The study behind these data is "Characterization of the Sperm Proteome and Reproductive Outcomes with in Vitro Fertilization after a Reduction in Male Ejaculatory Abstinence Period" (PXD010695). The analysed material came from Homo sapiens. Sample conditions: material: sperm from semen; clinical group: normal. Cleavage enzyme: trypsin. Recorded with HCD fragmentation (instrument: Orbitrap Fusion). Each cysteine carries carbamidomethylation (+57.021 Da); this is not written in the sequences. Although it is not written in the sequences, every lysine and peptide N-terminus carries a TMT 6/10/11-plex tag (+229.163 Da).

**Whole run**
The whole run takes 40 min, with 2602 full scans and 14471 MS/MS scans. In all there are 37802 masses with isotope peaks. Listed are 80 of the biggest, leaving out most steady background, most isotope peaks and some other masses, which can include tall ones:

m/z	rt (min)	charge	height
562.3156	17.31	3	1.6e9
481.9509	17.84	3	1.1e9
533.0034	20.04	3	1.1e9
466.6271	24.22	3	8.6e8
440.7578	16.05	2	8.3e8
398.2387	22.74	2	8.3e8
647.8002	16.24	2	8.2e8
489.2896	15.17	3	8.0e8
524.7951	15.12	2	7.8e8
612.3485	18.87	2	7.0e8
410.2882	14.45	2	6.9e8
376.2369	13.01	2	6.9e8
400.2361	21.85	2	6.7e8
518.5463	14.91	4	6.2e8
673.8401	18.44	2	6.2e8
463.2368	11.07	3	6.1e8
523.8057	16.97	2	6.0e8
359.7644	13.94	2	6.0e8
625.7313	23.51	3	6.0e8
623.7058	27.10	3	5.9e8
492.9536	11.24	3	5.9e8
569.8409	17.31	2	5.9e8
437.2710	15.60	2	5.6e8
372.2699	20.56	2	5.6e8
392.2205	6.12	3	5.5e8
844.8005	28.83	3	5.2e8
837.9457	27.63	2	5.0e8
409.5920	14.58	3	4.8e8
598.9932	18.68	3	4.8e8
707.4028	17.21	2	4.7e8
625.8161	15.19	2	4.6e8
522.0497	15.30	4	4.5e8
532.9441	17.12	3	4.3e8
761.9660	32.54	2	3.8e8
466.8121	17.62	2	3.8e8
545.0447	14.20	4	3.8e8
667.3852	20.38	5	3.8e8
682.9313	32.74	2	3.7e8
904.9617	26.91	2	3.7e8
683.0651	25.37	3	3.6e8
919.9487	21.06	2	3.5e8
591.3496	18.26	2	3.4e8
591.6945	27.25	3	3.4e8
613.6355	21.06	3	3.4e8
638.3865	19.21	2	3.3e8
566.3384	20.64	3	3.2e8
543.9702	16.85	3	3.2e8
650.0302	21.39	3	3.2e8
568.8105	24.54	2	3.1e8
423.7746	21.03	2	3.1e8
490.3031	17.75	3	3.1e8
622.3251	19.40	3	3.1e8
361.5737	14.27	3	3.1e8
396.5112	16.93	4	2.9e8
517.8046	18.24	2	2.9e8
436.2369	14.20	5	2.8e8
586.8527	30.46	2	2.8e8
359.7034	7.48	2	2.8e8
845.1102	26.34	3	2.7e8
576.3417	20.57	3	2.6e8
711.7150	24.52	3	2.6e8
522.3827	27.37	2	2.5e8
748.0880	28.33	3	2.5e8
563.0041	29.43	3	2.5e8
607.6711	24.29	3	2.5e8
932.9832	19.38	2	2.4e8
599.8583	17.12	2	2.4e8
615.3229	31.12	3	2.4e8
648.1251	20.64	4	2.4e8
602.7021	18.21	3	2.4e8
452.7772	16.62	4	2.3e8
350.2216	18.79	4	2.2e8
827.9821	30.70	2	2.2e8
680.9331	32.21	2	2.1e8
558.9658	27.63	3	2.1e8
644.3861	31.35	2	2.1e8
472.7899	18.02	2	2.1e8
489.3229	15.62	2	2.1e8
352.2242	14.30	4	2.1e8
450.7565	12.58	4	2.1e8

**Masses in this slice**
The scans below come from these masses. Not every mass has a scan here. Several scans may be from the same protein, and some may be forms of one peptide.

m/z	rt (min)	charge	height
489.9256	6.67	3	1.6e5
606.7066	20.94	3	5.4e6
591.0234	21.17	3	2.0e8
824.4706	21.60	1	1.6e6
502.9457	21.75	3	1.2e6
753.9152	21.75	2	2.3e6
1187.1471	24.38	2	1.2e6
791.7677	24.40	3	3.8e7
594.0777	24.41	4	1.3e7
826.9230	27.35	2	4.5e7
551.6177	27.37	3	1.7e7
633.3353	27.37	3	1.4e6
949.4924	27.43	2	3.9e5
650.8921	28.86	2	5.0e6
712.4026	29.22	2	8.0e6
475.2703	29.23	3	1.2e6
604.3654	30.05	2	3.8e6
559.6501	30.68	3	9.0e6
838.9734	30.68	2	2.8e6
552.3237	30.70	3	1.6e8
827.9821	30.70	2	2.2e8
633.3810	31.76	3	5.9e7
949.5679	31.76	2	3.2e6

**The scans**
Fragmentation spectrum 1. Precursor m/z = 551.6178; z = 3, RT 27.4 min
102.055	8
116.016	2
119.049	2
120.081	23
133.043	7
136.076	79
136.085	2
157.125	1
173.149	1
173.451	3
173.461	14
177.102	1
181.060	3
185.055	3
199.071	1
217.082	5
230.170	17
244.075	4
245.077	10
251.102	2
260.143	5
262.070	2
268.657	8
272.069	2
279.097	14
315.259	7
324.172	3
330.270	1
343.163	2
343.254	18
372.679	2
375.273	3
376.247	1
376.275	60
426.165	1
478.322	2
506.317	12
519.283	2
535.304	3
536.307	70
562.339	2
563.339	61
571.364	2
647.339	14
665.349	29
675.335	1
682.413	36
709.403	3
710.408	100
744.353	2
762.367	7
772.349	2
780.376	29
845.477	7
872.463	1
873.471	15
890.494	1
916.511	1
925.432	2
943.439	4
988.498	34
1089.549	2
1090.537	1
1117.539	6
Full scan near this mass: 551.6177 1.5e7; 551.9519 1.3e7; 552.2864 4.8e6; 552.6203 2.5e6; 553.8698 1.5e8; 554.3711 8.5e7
Top candidate: IYGFYDECK (0.99)
From: Serine/threonine-protein phosphatase PP1-gamma catalytic subunit (PPP1CC, P36873) (or a close relative)
Annotated peaks: 710.408 b4 | 136.076 imm. Y | 536.307 y2 | 563.339 b3 | 376.275 y1 | 682.413 a4 | 988.498 b6 | 665.349 y3 | 780.376 y4 | 120.081 imm. F | 343.254 b1 | 230.170 whole tag | 873.471 b5 | 279.097 internal-YD | 647.339 y3-H2O | 506.317 b2 | 245.077 internal-DE | 268.657 y2^2 | 102.055 imm. E | 845.477 a5 | 315.259 a1 | 133.043 imm. C(cam) | 762.367 y4-H2O | 1117.539 b7 | 217.082 internal-DE-CO | 260.143 y2-NH3^2 | 943.439 y5 | 324.172 y3-H2O^2 | 251.102 internal-YD-CO | 925.432 y5-H2O | 1089.549 a7 | 519.283 y2-NH3 | 478.322 a2 | 426.165 internal-FYD

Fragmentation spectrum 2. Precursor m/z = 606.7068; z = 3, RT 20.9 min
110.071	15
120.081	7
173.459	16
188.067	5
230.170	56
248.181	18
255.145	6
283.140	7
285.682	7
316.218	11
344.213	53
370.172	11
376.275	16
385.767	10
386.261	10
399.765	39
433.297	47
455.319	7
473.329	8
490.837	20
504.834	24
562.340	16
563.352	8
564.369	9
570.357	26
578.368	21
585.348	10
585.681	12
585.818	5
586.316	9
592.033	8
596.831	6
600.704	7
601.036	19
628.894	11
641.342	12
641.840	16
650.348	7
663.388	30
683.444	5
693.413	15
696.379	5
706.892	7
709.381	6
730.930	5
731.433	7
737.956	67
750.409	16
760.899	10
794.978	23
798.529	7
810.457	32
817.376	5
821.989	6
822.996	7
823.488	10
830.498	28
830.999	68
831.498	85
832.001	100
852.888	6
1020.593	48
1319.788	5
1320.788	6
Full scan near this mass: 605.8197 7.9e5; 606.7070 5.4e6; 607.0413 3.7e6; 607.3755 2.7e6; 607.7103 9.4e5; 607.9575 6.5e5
Top candidate: NPKPIFTEGK (0.99)
From: Pyruvate dehydrogenase phosphatase regulatory subunit, mitochondrial (PDPR, Q8NCN5)
Annotated peaks: 737.956 y9^2 | 230.170 whole tag | 344.213 b1 | 1020.593 y7 | 433.297 y2 | 399.765 b3^2 | 810.457 y5 | 663.388 y4 | 504.834 b5^2 | 578.368 b6^2 | 601.036 precursor-NH3^3 | 376.275 y1 | 562.340 y3 | 693.413 b8^2 | 628.894 b7^2 | 316.218 a1 | 600.704 precursor-H2O^3 | 798.529 b3 | 120.081 imm. F

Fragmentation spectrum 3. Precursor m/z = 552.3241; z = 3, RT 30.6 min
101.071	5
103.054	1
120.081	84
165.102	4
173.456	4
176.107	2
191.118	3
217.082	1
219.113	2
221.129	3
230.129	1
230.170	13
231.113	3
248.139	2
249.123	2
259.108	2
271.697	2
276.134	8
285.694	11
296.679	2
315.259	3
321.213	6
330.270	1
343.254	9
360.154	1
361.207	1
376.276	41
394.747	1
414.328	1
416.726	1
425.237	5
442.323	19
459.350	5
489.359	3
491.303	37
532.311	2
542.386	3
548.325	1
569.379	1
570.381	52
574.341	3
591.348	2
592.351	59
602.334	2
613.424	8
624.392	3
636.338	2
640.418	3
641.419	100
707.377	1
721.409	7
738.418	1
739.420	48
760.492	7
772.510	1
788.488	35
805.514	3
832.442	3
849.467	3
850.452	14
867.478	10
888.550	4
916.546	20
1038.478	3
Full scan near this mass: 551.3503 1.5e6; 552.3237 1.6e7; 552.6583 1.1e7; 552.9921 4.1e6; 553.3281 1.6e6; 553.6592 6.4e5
Top candidate: LVQAFQFTDK (0.99)
From: Peroxiredoxin-1 (PRDX1, Q06830)
Annotated peaks: 641.419 b4 | 120.081 imm. F | 592.351 y3 | 570.381 b3 | 739.420 y4 | 376.276 y1 | 491.303 y2 | 788.488 b5 | 916.546 b6 | 442.323 b2 | 850.452 y5-NH3 | 230.170 whole tag | 867.478 y5 | 343.254 b1 | 276.134 internal-FQ | 613.424 a4 | 760.492 a5 | 721.409 y4-H2O | 101.071 imm. Q | 425.237 y5-H2O^2 | 888.550 a6 | 221.129 internal-FT-CO | 624.392 b4-NH3 | 542.386 a3 | 231.113 internal-FT-H2O | 191.118 internal-AF-CO | 574.341 y3-H2O | 849.467 y5-H2O | 315.259 a1 | 249.123 internal-FT | 248.139 internal-FQ-CO | 219.113 internal-AF | 296.679 y3^2 | 361.207 y4-H2O^2 | 217.082 internal-TD | 414.328 a2

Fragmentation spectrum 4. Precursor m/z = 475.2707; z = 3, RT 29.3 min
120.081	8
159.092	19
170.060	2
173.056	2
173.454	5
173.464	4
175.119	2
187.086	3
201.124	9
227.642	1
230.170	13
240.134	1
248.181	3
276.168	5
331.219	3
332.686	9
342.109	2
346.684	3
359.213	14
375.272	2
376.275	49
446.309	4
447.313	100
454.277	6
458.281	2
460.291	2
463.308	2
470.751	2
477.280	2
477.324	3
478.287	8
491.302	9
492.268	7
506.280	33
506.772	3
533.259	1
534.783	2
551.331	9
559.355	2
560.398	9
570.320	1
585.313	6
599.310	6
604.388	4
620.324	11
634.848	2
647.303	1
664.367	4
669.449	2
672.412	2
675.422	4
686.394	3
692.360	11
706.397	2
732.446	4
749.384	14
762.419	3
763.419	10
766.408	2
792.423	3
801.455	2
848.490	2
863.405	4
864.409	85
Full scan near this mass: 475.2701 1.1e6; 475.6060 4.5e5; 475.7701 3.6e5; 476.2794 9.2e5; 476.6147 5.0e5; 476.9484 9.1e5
Top candidate: EFWGDIAK (0.99)
From: Acetyl-coenzyme A synthetase, cytoplasmic (ACSS2, Q9NR19)
Annotated peaks: 447.313 y2 | 864.409 b5 | 376.275 y1 | 506.280 b2 | 159.092 imm. W | 359.213 b1 | 749.384 b4 | 230.170 whole tag | 692.360 b3 | 560.398 y3 | 478.287 a2 | 120.081 imm. F | 732.446 y5 | 664.367 a3 | 675.422 y4 | 331.219 a1 | 173.056 internal-GD

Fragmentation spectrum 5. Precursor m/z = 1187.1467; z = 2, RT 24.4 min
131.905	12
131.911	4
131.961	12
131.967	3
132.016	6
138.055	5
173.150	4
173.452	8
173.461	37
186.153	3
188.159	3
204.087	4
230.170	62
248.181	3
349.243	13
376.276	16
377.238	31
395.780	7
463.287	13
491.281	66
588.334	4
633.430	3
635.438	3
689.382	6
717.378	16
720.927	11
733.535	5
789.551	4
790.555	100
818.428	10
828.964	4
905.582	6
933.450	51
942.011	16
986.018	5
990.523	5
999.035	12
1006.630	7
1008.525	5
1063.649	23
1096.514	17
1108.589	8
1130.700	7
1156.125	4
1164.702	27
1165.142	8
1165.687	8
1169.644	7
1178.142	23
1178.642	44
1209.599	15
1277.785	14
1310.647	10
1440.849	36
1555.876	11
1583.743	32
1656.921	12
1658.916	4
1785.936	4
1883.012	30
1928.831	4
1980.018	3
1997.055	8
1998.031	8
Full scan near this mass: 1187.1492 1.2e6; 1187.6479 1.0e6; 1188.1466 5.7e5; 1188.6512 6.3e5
Top candidate: FNPETDYLTGTDGKK (0.99)
From: Aconitate hydratase, mitochondrial (ACO2, Q99798)
Annotated peaks: 790.555 y3 | 491.281 b2 | 230.170 whole tag | 933.450 b6 | 1178.642 precursor-NH3^2 | 1440.849 y9 | 1583.743 b12 | 377.238 b1 | 1883.012 y13 | 1164.702 y7 | 1063.649 y6 | 1178.142 precursor-H2O^2 | 1096.514 b7 | 942.011 y13^2 | 376.276 y1 | 717.378 b4 | 1209.599 b8 | 1277.785 y8 | 463.287 a2 | 349.243 a1 | 999.035 y14^2 | 1656.921 y11 | 720.927 y9^2 | 1555.876 y10 | 818.428 b5 | 1310.647 b9 | 1998.031 b14 | 1997.055 y14 | 1006.630 y5 | 905.582 y4 | 689.382 a4 | 733.535 y2 | 588.334 b3 | 828.964 y11^2 | 1980.018 b14-H2O

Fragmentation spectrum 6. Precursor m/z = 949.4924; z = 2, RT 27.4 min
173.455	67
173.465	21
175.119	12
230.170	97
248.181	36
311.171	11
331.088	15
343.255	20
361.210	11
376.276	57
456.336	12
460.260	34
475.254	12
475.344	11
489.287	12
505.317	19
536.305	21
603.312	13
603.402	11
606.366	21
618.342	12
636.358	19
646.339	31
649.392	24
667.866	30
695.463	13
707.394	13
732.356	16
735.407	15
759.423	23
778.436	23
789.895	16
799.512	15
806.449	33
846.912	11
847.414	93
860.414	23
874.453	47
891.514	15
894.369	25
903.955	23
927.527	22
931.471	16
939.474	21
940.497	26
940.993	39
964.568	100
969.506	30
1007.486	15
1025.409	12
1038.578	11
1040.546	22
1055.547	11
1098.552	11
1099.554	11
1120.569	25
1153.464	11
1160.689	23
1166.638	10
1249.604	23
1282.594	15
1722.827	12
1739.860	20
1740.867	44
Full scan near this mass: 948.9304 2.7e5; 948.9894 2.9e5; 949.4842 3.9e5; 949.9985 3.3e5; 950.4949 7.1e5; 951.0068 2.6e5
Top candidate: MNQEQFIELCK (0.90)
From: TBC1 domain family member 9B (TBC1D9B, Q66K14)
Annotated peaks: 230.170 whole tag | 376.276 y1 | 940.993 precursor-NH3^2 | 940.497 precursor-H2O^2 | 1120.569 b7 | 649.392 y3 | 1249.604 b8 | 778.436 y4 | 860.414 b5 | 536.305 y2 | 732.356 b4 | 1007.486 b6 | 891.514 y5 | 603.312 b3 | 475.254 b2 | 361.210 b1 | 1038.578 y6 | 1166.638 y7

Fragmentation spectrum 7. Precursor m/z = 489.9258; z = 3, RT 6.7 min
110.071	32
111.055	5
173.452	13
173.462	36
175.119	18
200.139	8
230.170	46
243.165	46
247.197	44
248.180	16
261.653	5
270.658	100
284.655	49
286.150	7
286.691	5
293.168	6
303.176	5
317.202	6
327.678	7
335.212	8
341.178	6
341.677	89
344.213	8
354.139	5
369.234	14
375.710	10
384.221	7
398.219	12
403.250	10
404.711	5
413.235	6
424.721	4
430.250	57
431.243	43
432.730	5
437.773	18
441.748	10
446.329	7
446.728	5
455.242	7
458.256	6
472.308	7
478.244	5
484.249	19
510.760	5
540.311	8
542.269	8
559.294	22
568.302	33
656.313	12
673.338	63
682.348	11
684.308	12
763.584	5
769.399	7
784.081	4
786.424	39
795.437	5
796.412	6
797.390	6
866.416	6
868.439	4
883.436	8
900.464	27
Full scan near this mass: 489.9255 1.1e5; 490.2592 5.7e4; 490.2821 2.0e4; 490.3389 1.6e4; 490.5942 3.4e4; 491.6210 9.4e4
Top candidate: NSHNLNQQQR (0.99)
From: Vacuolar protein sorting-associated protein 8 homolog (VPS8, Q8N3P4)
Annotated peaks: 341.677 b4^2 | 673.338 y5 | 284.655 b3^2 | 230.170 whole tag | 431.243 b2 | 786.424 y6 | 568.302 b3 | 110.071 imm. H | 900.464 y7 | 559.294 y4 | 484.249 precursor-NH3^3 | 175.119 y1 | 398.219 b5^2 | 656.313 y5-NH3 | 682.348 b4 | 403.250 a2 | 344.213 b1 | 883.436 y7-NH3 | 542.269 y4-NH3 | 540.311 a3 | 455.242 b6^2 | 769.399 y6-NH3 | 286.150 y2-NH3 | 413.235 b2-H2O | 303.176 y2 | 446.728 b6-NH3^2 | 795.437 b5 | 510.760 b7-NH3^2

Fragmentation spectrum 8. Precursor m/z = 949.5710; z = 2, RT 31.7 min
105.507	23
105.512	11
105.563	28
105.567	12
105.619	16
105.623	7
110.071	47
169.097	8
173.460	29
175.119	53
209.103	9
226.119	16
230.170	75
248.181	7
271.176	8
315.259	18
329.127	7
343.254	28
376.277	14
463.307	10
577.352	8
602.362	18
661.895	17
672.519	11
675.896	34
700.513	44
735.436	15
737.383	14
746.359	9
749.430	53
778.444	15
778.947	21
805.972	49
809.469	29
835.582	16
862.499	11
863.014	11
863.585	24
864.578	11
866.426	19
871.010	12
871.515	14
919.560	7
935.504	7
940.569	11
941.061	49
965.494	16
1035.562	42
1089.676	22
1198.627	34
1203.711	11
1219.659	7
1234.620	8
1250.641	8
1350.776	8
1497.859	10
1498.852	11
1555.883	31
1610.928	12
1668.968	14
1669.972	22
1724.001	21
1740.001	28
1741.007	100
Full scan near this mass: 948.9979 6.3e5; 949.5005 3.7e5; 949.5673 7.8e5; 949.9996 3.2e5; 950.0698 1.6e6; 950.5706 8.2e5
Top candidate: IKYPENFFLLR (0.99)
From: Serine/threonine-protein phosphatase PP1-gamma catalytic subunit (PPP1CC, P36873) (or a close relative)
Annotated peaks: 230.170 whole tag | 749.430 b8^2 | 175.119 y1 | 941.061 precursor-NH3^2 | 805.972 b9^2 | 700.513 b2 | 1035.562 y8 | 1198.627 y9 | 675.896 b7^2 | 1555.883 y10 | 809.469 y6 | 343.254 b1 | 863.585 b3 | 1089.676 b5 | 1724.001 b10 | 778.947 y10^2+i | 315.259 a1 | 602.362 b6^2 | 835.582 a3 | 778.444 y10^2 | 1610.928 b9 | 940.569 precursor-H2O^2 | 1498.852 b8+i | 1203.711 b6 | 672.519 a2 | 1497.859 b8 | 1350.776 b7 | 271.176 y2-NH3

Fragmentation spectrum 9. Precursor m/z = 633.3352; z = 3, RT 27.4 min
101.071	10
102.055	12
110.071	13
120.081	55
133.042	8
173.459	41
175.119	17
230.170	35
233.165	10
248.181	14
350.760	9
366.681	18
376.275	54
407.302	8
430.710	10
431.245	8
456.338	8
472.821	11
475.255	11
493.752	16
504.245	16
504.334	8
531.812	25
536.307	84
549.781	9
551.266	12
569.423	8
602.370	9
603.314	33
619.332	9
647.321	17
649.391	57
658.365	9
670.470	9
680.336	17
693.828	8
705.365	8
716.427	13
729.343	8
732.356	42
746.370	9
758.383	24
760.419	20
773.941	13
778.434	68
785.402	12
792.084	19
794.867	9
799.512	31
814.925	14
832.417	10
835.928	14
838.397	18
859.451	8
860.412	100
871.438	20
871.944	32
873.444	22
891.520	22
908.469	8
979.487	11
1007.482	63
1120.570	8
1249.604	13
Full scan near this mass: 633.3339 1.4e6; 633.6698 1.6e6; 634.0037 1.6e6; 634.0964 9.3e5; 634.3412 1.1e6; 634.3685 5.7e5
The same neutral mass as scan 6, at another charge and at about the same time. The peaks in common include that scan's b6, b7, b8, y1, y2, y3, y4 and y5.
Top candidate: MNQEQFIELCK (0.99)
From: TBC1 domain family member 9B (TBC1D9B, Q66K14)
Annotated peaks: 860.412 b5 | 536.307 y2 | 778.434 y4 | 1007.482 b6 | 649.391 y3 | 120.081 imm. F | 376.275 y1 | 732.356 b4 | 230.170 whole tag | 603.314 b3 | 891.520 y5 | 760.419 y4-H2O | 1249.604 b8 | 102.055 imm. E | 979.487 a6 | 475.255 b2 | 832.417 a5 | 101.071 imm. Q | 1120.570 b7 | 133.042 imm. C(cam)

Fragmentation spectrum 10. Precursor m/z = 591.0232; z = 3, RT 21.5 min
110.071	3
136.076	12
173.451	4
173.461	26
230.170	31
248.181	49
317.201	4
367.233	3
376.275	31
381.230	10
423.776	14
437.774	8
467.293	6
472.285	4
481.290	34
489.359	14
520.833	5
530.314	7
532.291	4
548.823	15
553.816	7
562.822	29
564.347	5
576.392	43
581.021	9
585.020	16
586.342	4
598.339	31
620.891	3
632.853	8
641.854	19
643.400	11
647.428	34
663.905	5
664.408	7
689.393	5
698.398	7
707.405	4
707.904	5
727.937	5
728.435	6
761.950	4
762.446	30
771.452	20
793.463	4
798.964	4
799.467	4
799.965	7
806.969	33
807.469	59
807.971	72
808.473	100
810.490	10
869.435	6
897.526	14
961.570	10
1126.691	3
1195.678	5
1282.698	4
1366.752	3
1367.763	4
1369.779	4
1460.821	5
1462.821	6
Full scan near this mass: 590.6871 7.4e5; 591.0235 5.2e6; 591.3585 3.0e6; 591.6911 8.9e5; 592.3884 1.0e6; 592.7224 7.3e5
Top candidate: unidentified

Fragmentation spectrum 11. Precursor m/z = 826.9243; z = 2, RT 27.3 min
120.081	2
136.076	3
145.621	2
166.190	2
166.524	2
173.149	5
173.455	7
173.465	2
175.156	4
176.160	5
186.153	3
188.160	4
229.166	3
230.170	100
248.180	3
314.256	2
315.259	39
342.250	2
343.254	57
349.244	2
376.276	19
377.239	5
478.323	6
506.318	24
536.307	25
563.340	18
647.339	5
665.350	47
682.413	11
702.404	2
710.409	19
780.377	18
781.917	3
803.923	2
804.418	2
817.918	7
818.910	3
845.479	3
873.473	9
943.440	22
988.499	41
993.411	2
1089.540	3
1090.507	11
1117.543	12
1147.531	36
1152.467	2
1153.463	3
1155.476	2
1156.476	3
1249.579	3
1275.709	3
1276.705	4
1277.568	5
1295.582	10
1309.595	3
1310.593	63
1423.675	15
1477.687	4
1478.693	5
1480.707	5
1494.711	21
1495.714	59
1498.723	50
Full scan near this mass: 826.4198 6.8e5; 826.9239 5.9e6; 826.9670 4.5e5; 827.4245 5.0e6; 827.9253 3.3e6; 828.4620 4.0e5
The same neutral mass as scan 1, in a different charge state and at about the same time. Shared peaks include scan 1's b5, b6, b7, y1, y2, y3, y4 and y5.
Top candidate: IYGFYDECK (0.99)
From: Serine/threonine-protein phosphatase PP1-gamma catalytic subunit (PPP1CC, P36873) (or a close relative)
Annotated peaks: 230.170 whole tag | 1310.593 y8 | 343.254 b1 | 665.350 y3 | 988.499 b6 | 315.259 a1 | 1147.531 y7 | 536.307 y2 | 506.318 b2 | 943.440 y5 | 710.409 b4 | 376.276 y1 | 780.377 y4 | 563.340 b3 | 1117.543 b7 | 1090.507 y6 | 682.413 a4 | 873.473 b5 | 817.918 precursor-H2O^2 | 478.323 a2 | 647.339 y3-H2O | 1277.568 b8 | 845.479 a5 | 1249.579 a8 | 136.076 imm. Y | 1089.540 a7 | 120.081 imm. F

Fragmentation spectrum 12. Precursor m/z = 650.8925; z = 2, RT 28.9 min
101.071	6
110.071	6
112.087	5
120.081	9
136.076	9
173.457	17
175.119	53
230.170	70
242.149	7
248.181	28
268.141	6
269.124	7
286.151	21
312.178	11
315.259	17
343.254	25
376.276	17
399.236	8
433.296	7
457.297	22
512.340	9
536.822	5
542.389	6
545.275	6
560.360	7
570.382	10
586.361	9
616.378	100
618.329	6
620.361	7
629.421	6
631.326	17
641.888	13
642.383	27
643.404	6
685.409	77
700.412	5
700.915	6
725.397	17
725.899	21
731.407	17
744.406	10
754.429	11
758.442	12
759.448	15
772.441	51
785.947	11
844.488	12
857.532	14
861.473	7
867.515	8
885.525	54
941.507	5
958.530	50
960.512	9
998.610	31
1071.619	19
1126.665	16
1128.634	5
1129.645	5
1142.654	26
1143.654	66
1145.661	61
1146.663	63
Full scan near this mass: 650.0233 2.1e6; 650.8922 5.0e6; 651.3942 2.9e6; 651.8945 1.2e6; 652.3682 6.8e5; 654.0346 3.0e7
Top candidate: LNIDSIIQR (0.99)
From: Serine/threonine-protein phosphatase PP1-gamma catalytic subunit (PPP1CC, P36873)
Annotated peaks: 616.378 y5 | 685.409 b4 | 230.170 whole tag | 885.525 b6 | 175.119 y1 | 772.441 b5 | 958.530 y8 | 998.610 b7 | 642.383 precursor-NH3^2 | 343.254 b1 | 457.297 b2 | 286.151 y2-NH3 | 731.407 y6 | 315.259 a1 | 1126.665 b8 | 857.532 a6 | 641.888 precursor-H2O^2 | 844.488 y7 | 754.429 b5-H2O | 570.382 b3 | 867.515 b6-H2O | 399.236 y3-NH3 | 242.149 internal-IQ | 101.071 imm. Q | 542.389 a3 | 941.507 y8-NH3 | 112.087 imm. R-NH3

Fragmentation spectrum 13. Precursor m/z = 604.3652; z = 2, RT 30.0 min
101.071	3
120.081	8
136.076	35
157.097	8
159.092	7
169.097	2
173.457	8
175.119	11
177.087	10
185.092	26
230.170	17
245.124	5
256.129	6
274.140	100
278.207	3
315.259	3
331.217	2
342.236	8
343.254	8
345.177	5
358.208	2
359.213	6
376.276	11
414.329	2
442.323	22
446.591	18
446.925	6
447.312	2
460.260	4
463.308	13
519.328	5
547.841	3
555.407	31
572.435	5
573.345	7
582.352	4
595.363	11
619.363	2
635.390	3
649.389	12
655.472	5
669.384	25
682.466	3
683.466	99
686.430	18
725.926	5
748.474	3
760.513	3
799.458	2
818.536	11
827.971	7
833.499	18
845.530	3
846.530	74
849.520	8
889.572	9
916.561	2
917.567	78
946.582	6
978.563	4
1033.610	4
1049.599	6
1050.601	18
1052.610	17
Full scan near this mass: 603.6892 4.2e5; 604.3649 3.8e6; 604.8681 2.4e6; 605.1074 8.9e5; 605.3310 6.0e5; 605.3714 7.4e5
Top candidate: ETLLFLSR (0.90)
From: Coiled-coil domain-containing protein 81 (CCDC81, Q6ZN84)
Annotated peaks: 833.499 b5 | 686.430 b4 | 230.170 whole tag | 595.363 precursor-H2O^2 | 175.119 y1 | 120.081 imm. F | 849.520 y7 | 573.345 b3 | 946.582 b6 | 359.213 b1 | 245.124 y2-NH3 | 1033.610 b7 | 460.260 b2 | 635.390 y5 | 748.474 y6 | 358.208 y3-NH3 | 331.217 a1

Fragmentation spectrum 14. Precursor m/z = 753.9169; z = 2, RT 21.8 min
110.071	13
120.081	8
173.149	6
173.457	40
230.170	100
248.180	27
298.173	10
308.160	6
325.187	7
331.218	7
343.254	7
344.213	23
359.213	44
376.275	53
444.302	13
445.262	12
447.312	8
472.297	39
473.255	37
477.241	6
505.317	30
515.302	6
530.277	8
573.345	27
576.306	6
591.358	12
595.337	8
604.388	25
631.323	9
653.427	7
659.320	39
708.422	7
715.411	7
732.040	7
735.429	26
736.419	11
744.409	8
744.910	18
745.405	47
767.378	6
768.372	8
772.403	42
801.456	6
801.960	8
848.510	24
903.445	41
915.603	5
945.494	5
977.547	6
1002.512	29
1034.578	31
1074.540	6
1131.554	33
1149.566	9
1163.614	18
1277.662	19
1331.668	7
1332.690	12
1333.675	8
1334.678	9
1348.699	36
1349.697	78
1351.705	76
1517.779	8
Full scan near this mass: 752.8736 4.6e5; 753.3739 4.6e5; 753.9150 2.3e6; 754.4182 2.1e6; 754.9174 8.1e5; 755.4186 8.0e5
Top candidate: NEGELMVEK (0.99)
From: Coiled-coil domain-containing protein 81 (CCDC81, Q6ZN84)
Annotated peaks: 230.170 whole tag | 376.275 y1 | 745.405 precursor-NH3^2 | 359.213 y4-H2O^2 | 772.403 b5 | 903.445 b6 | 659.320 b4 | 473.255 b2 | 1131.554 b8 | 1034.578 y7 | 505.317 y2 | 1002.512 b7 | 735.429 y4 | 604.388 y3 | 848.510 y5 | 344.213 b1 | 744.910 precursor-H2O^2 | 1163.614 y8 | 445.262 a2 | 631.323 a4 | 530.277 b3 | 744.409 a5 | 977.547 y6

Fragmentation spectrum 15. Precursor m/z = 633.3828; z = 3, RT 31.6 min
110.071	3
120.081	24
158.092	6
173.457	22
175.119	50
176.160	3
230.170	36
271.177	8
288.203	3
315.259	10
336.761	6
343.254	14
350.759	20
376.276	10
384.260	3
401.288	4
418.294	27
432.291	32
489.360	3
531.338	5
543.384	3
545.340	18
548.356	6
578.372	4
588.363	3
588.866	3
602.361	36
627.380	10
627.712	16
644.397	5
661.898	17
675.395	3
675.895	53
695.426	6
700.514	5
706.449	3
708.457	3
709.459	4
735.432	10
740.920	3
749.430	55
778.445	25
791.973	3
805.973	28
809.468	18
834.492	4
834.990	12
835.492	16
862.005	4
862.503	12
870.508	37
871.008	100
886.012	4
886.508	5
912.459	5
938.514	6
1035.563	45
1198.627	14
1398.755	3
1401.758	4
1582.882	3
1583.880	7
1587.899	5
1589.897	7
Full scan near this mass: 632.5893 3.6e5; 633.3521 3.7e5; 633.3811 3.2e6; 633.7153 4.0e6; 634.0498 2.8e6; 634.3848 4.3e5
Same neutral mass as scan 8, at another charge and at about the same time. Shared peaks include that scan's b7^2, b8^2, b9^2, y1, y6, y8, y9 and y10^2.
Top candidate: IKYPENFFLLR (0.99)
From: Serine/threonine-protein phosphatase PP1-gamma catalytic subunit (PPP1CC, P36873) (or a close relative)
Annotated peaks: 749.430 b8^2 | 675.895 b7^2 | 175.119 y1 | 1035.563 y8 | 602.361 b6^2 | 230.170 whole tag | 432.291 b3^2 | 805.973 b9^2 | 778.445 y10^2 | 120.081 imm. F | 350.759 b2^2 | 545.340 b5^2 | 809.468 y6 | 627.712 precursor-NH3^3 | 343.254 b1 | 1198.627 y9 | 315.259 a1 | 627.380 precursor-H2O^3 | 271.177 y2-NH3 | 158.092 y1-NH3 | 695.426 y5 | 548.356 y4 | 938.514 y7 | 700.514 b2 | 401.288 y3 | 384.260 y3-NH3 | 740.920 b8-NH3^2 | 288.203 y2

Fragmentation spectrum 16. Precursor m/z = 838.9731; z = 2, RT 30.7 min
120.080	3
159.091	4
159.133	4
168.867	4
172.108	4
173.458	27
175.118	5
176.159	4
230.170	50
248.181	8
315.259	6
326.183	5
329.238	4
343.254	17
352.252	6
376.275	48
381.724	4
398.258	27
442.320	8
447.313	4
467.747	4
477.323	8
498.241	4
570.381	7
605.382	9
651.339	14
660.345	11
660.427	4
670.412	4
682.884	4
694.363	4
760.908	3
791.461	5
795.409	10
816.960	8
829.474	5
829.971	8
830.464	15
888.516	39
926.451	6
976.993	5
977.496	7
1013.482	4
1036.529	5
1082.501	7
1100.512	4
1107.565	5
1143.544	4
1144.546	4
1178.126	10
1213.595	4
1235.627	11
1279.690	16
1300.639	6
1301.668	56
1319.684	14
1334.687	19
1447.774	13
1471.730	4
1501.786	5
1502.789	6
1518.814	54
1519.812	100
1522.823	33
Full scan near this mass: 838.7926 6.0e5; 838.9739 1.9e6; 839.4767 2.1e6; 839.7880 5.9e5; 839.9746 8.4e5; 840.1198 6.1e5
Compared with scan 3, the neutral mass is about 21.98 Da heavier. The peaks in common include that scan's b1, b2, b3 and y1.
Top candidate: LVQAFQFTDK with a sodium ion in place of a proton (+21.982 Da) (unlocalised) (0.90)
From: Peroxiredoxin-1 (PRDX1, Q06830)
Annotated peaks: 1301.668 b9 | 230.170 whole tag | 376.275 y1 | 1334.687 y9 | 343.254 b1 | 830.464 precursor-NH3^2 | 1235.627 y8 | 829.971 precursor-H2O^2 | 442.320 b2 | 570.381 b3 | 315.259 a1 | 1107.565 y7 | 1036.529 y6 | 120.080 imm. F

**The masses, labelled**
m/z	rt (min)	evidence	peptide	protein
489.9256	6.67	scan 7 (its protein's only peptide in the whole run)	NSHNLNQQQR	VPS8 (rests on one peptide)
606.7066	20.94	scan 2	NPKPIFTEGK	PDPR
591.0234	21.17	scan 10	unlabelled	-
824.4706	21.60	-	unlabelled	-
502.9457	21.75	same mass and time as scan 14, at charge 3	NEGELMVEK	CCDC81
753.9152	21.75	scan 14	NEGELMVEK	CCDC81
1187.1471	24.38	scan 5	FNPETDYLTGTDGKK	ACO2
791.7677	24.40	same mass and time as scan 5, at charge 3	FNPETDYLTGTDGKK	ACO2
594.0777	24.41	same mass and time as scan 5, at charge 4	FNPETDYLTGTDGKK	ACO2
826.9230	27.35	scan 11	IYGFYDECK	PPP1CC (or a close relative)
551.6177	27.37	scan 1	IYGFYDECK	PPP1CC (or a close relative)
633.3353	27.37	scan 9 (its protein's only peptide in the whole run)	MNQEQFIELCK	TBC1D9B (rests on one peptide)
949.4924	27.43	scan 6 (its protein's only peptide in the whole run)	MNQEQFIELCK	TBC1D9B (rests on one peptide)
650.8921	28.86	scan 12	LNIDSIIQR	PPP1CC
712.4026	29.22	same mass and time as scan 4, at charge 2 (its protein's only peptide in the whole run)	EFWGDIAK	ACSS2 (rests on one peptide)
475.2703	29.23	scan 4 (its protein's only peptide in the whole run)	EFWGDIAK	ACSS2 (rests on one peptide)
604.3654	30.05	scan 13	ETLLFLSR	CCDC81
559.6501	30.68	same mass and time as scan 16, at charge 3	LVQAFQFTDK with a sodium ion in place of a proton (+21.982 Da) (unlocalised)	PRDX1
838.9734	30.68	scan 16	LVQAFQFTDK with a sodium ion in place of a proton (+21.982 Da); the site is not settled	PRDX1
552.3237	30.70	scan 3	LVQAFQFTDK	PRDX1
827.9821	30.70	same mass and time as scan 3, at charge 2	LVQAFQFTDK	PRDX1
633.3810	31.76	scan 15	IKYPENFFLLR	PPP1CC (or a close relative)
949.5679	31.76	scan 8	IKYPENFFLLR	PPP1CC (or a close relative)

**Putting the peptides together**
- Scans 1, 8, 11, 12 and 15: 3 peptides of Serine/threonine-protein phosphatase PP1-gamma catalytic subunit (PPP1CC, P36873). These scans cover residues 7-15, 112-122 and 133-141 of its 323 residues. 2 of the peptides could also come from a close relative.
- Scans 13 and 14: 2 peptides of Coiled-coil domain-containing protein 81 (CCDC81, Q6ZN84). These scans cover residues 129-136 and 513-521 of its 652 residues.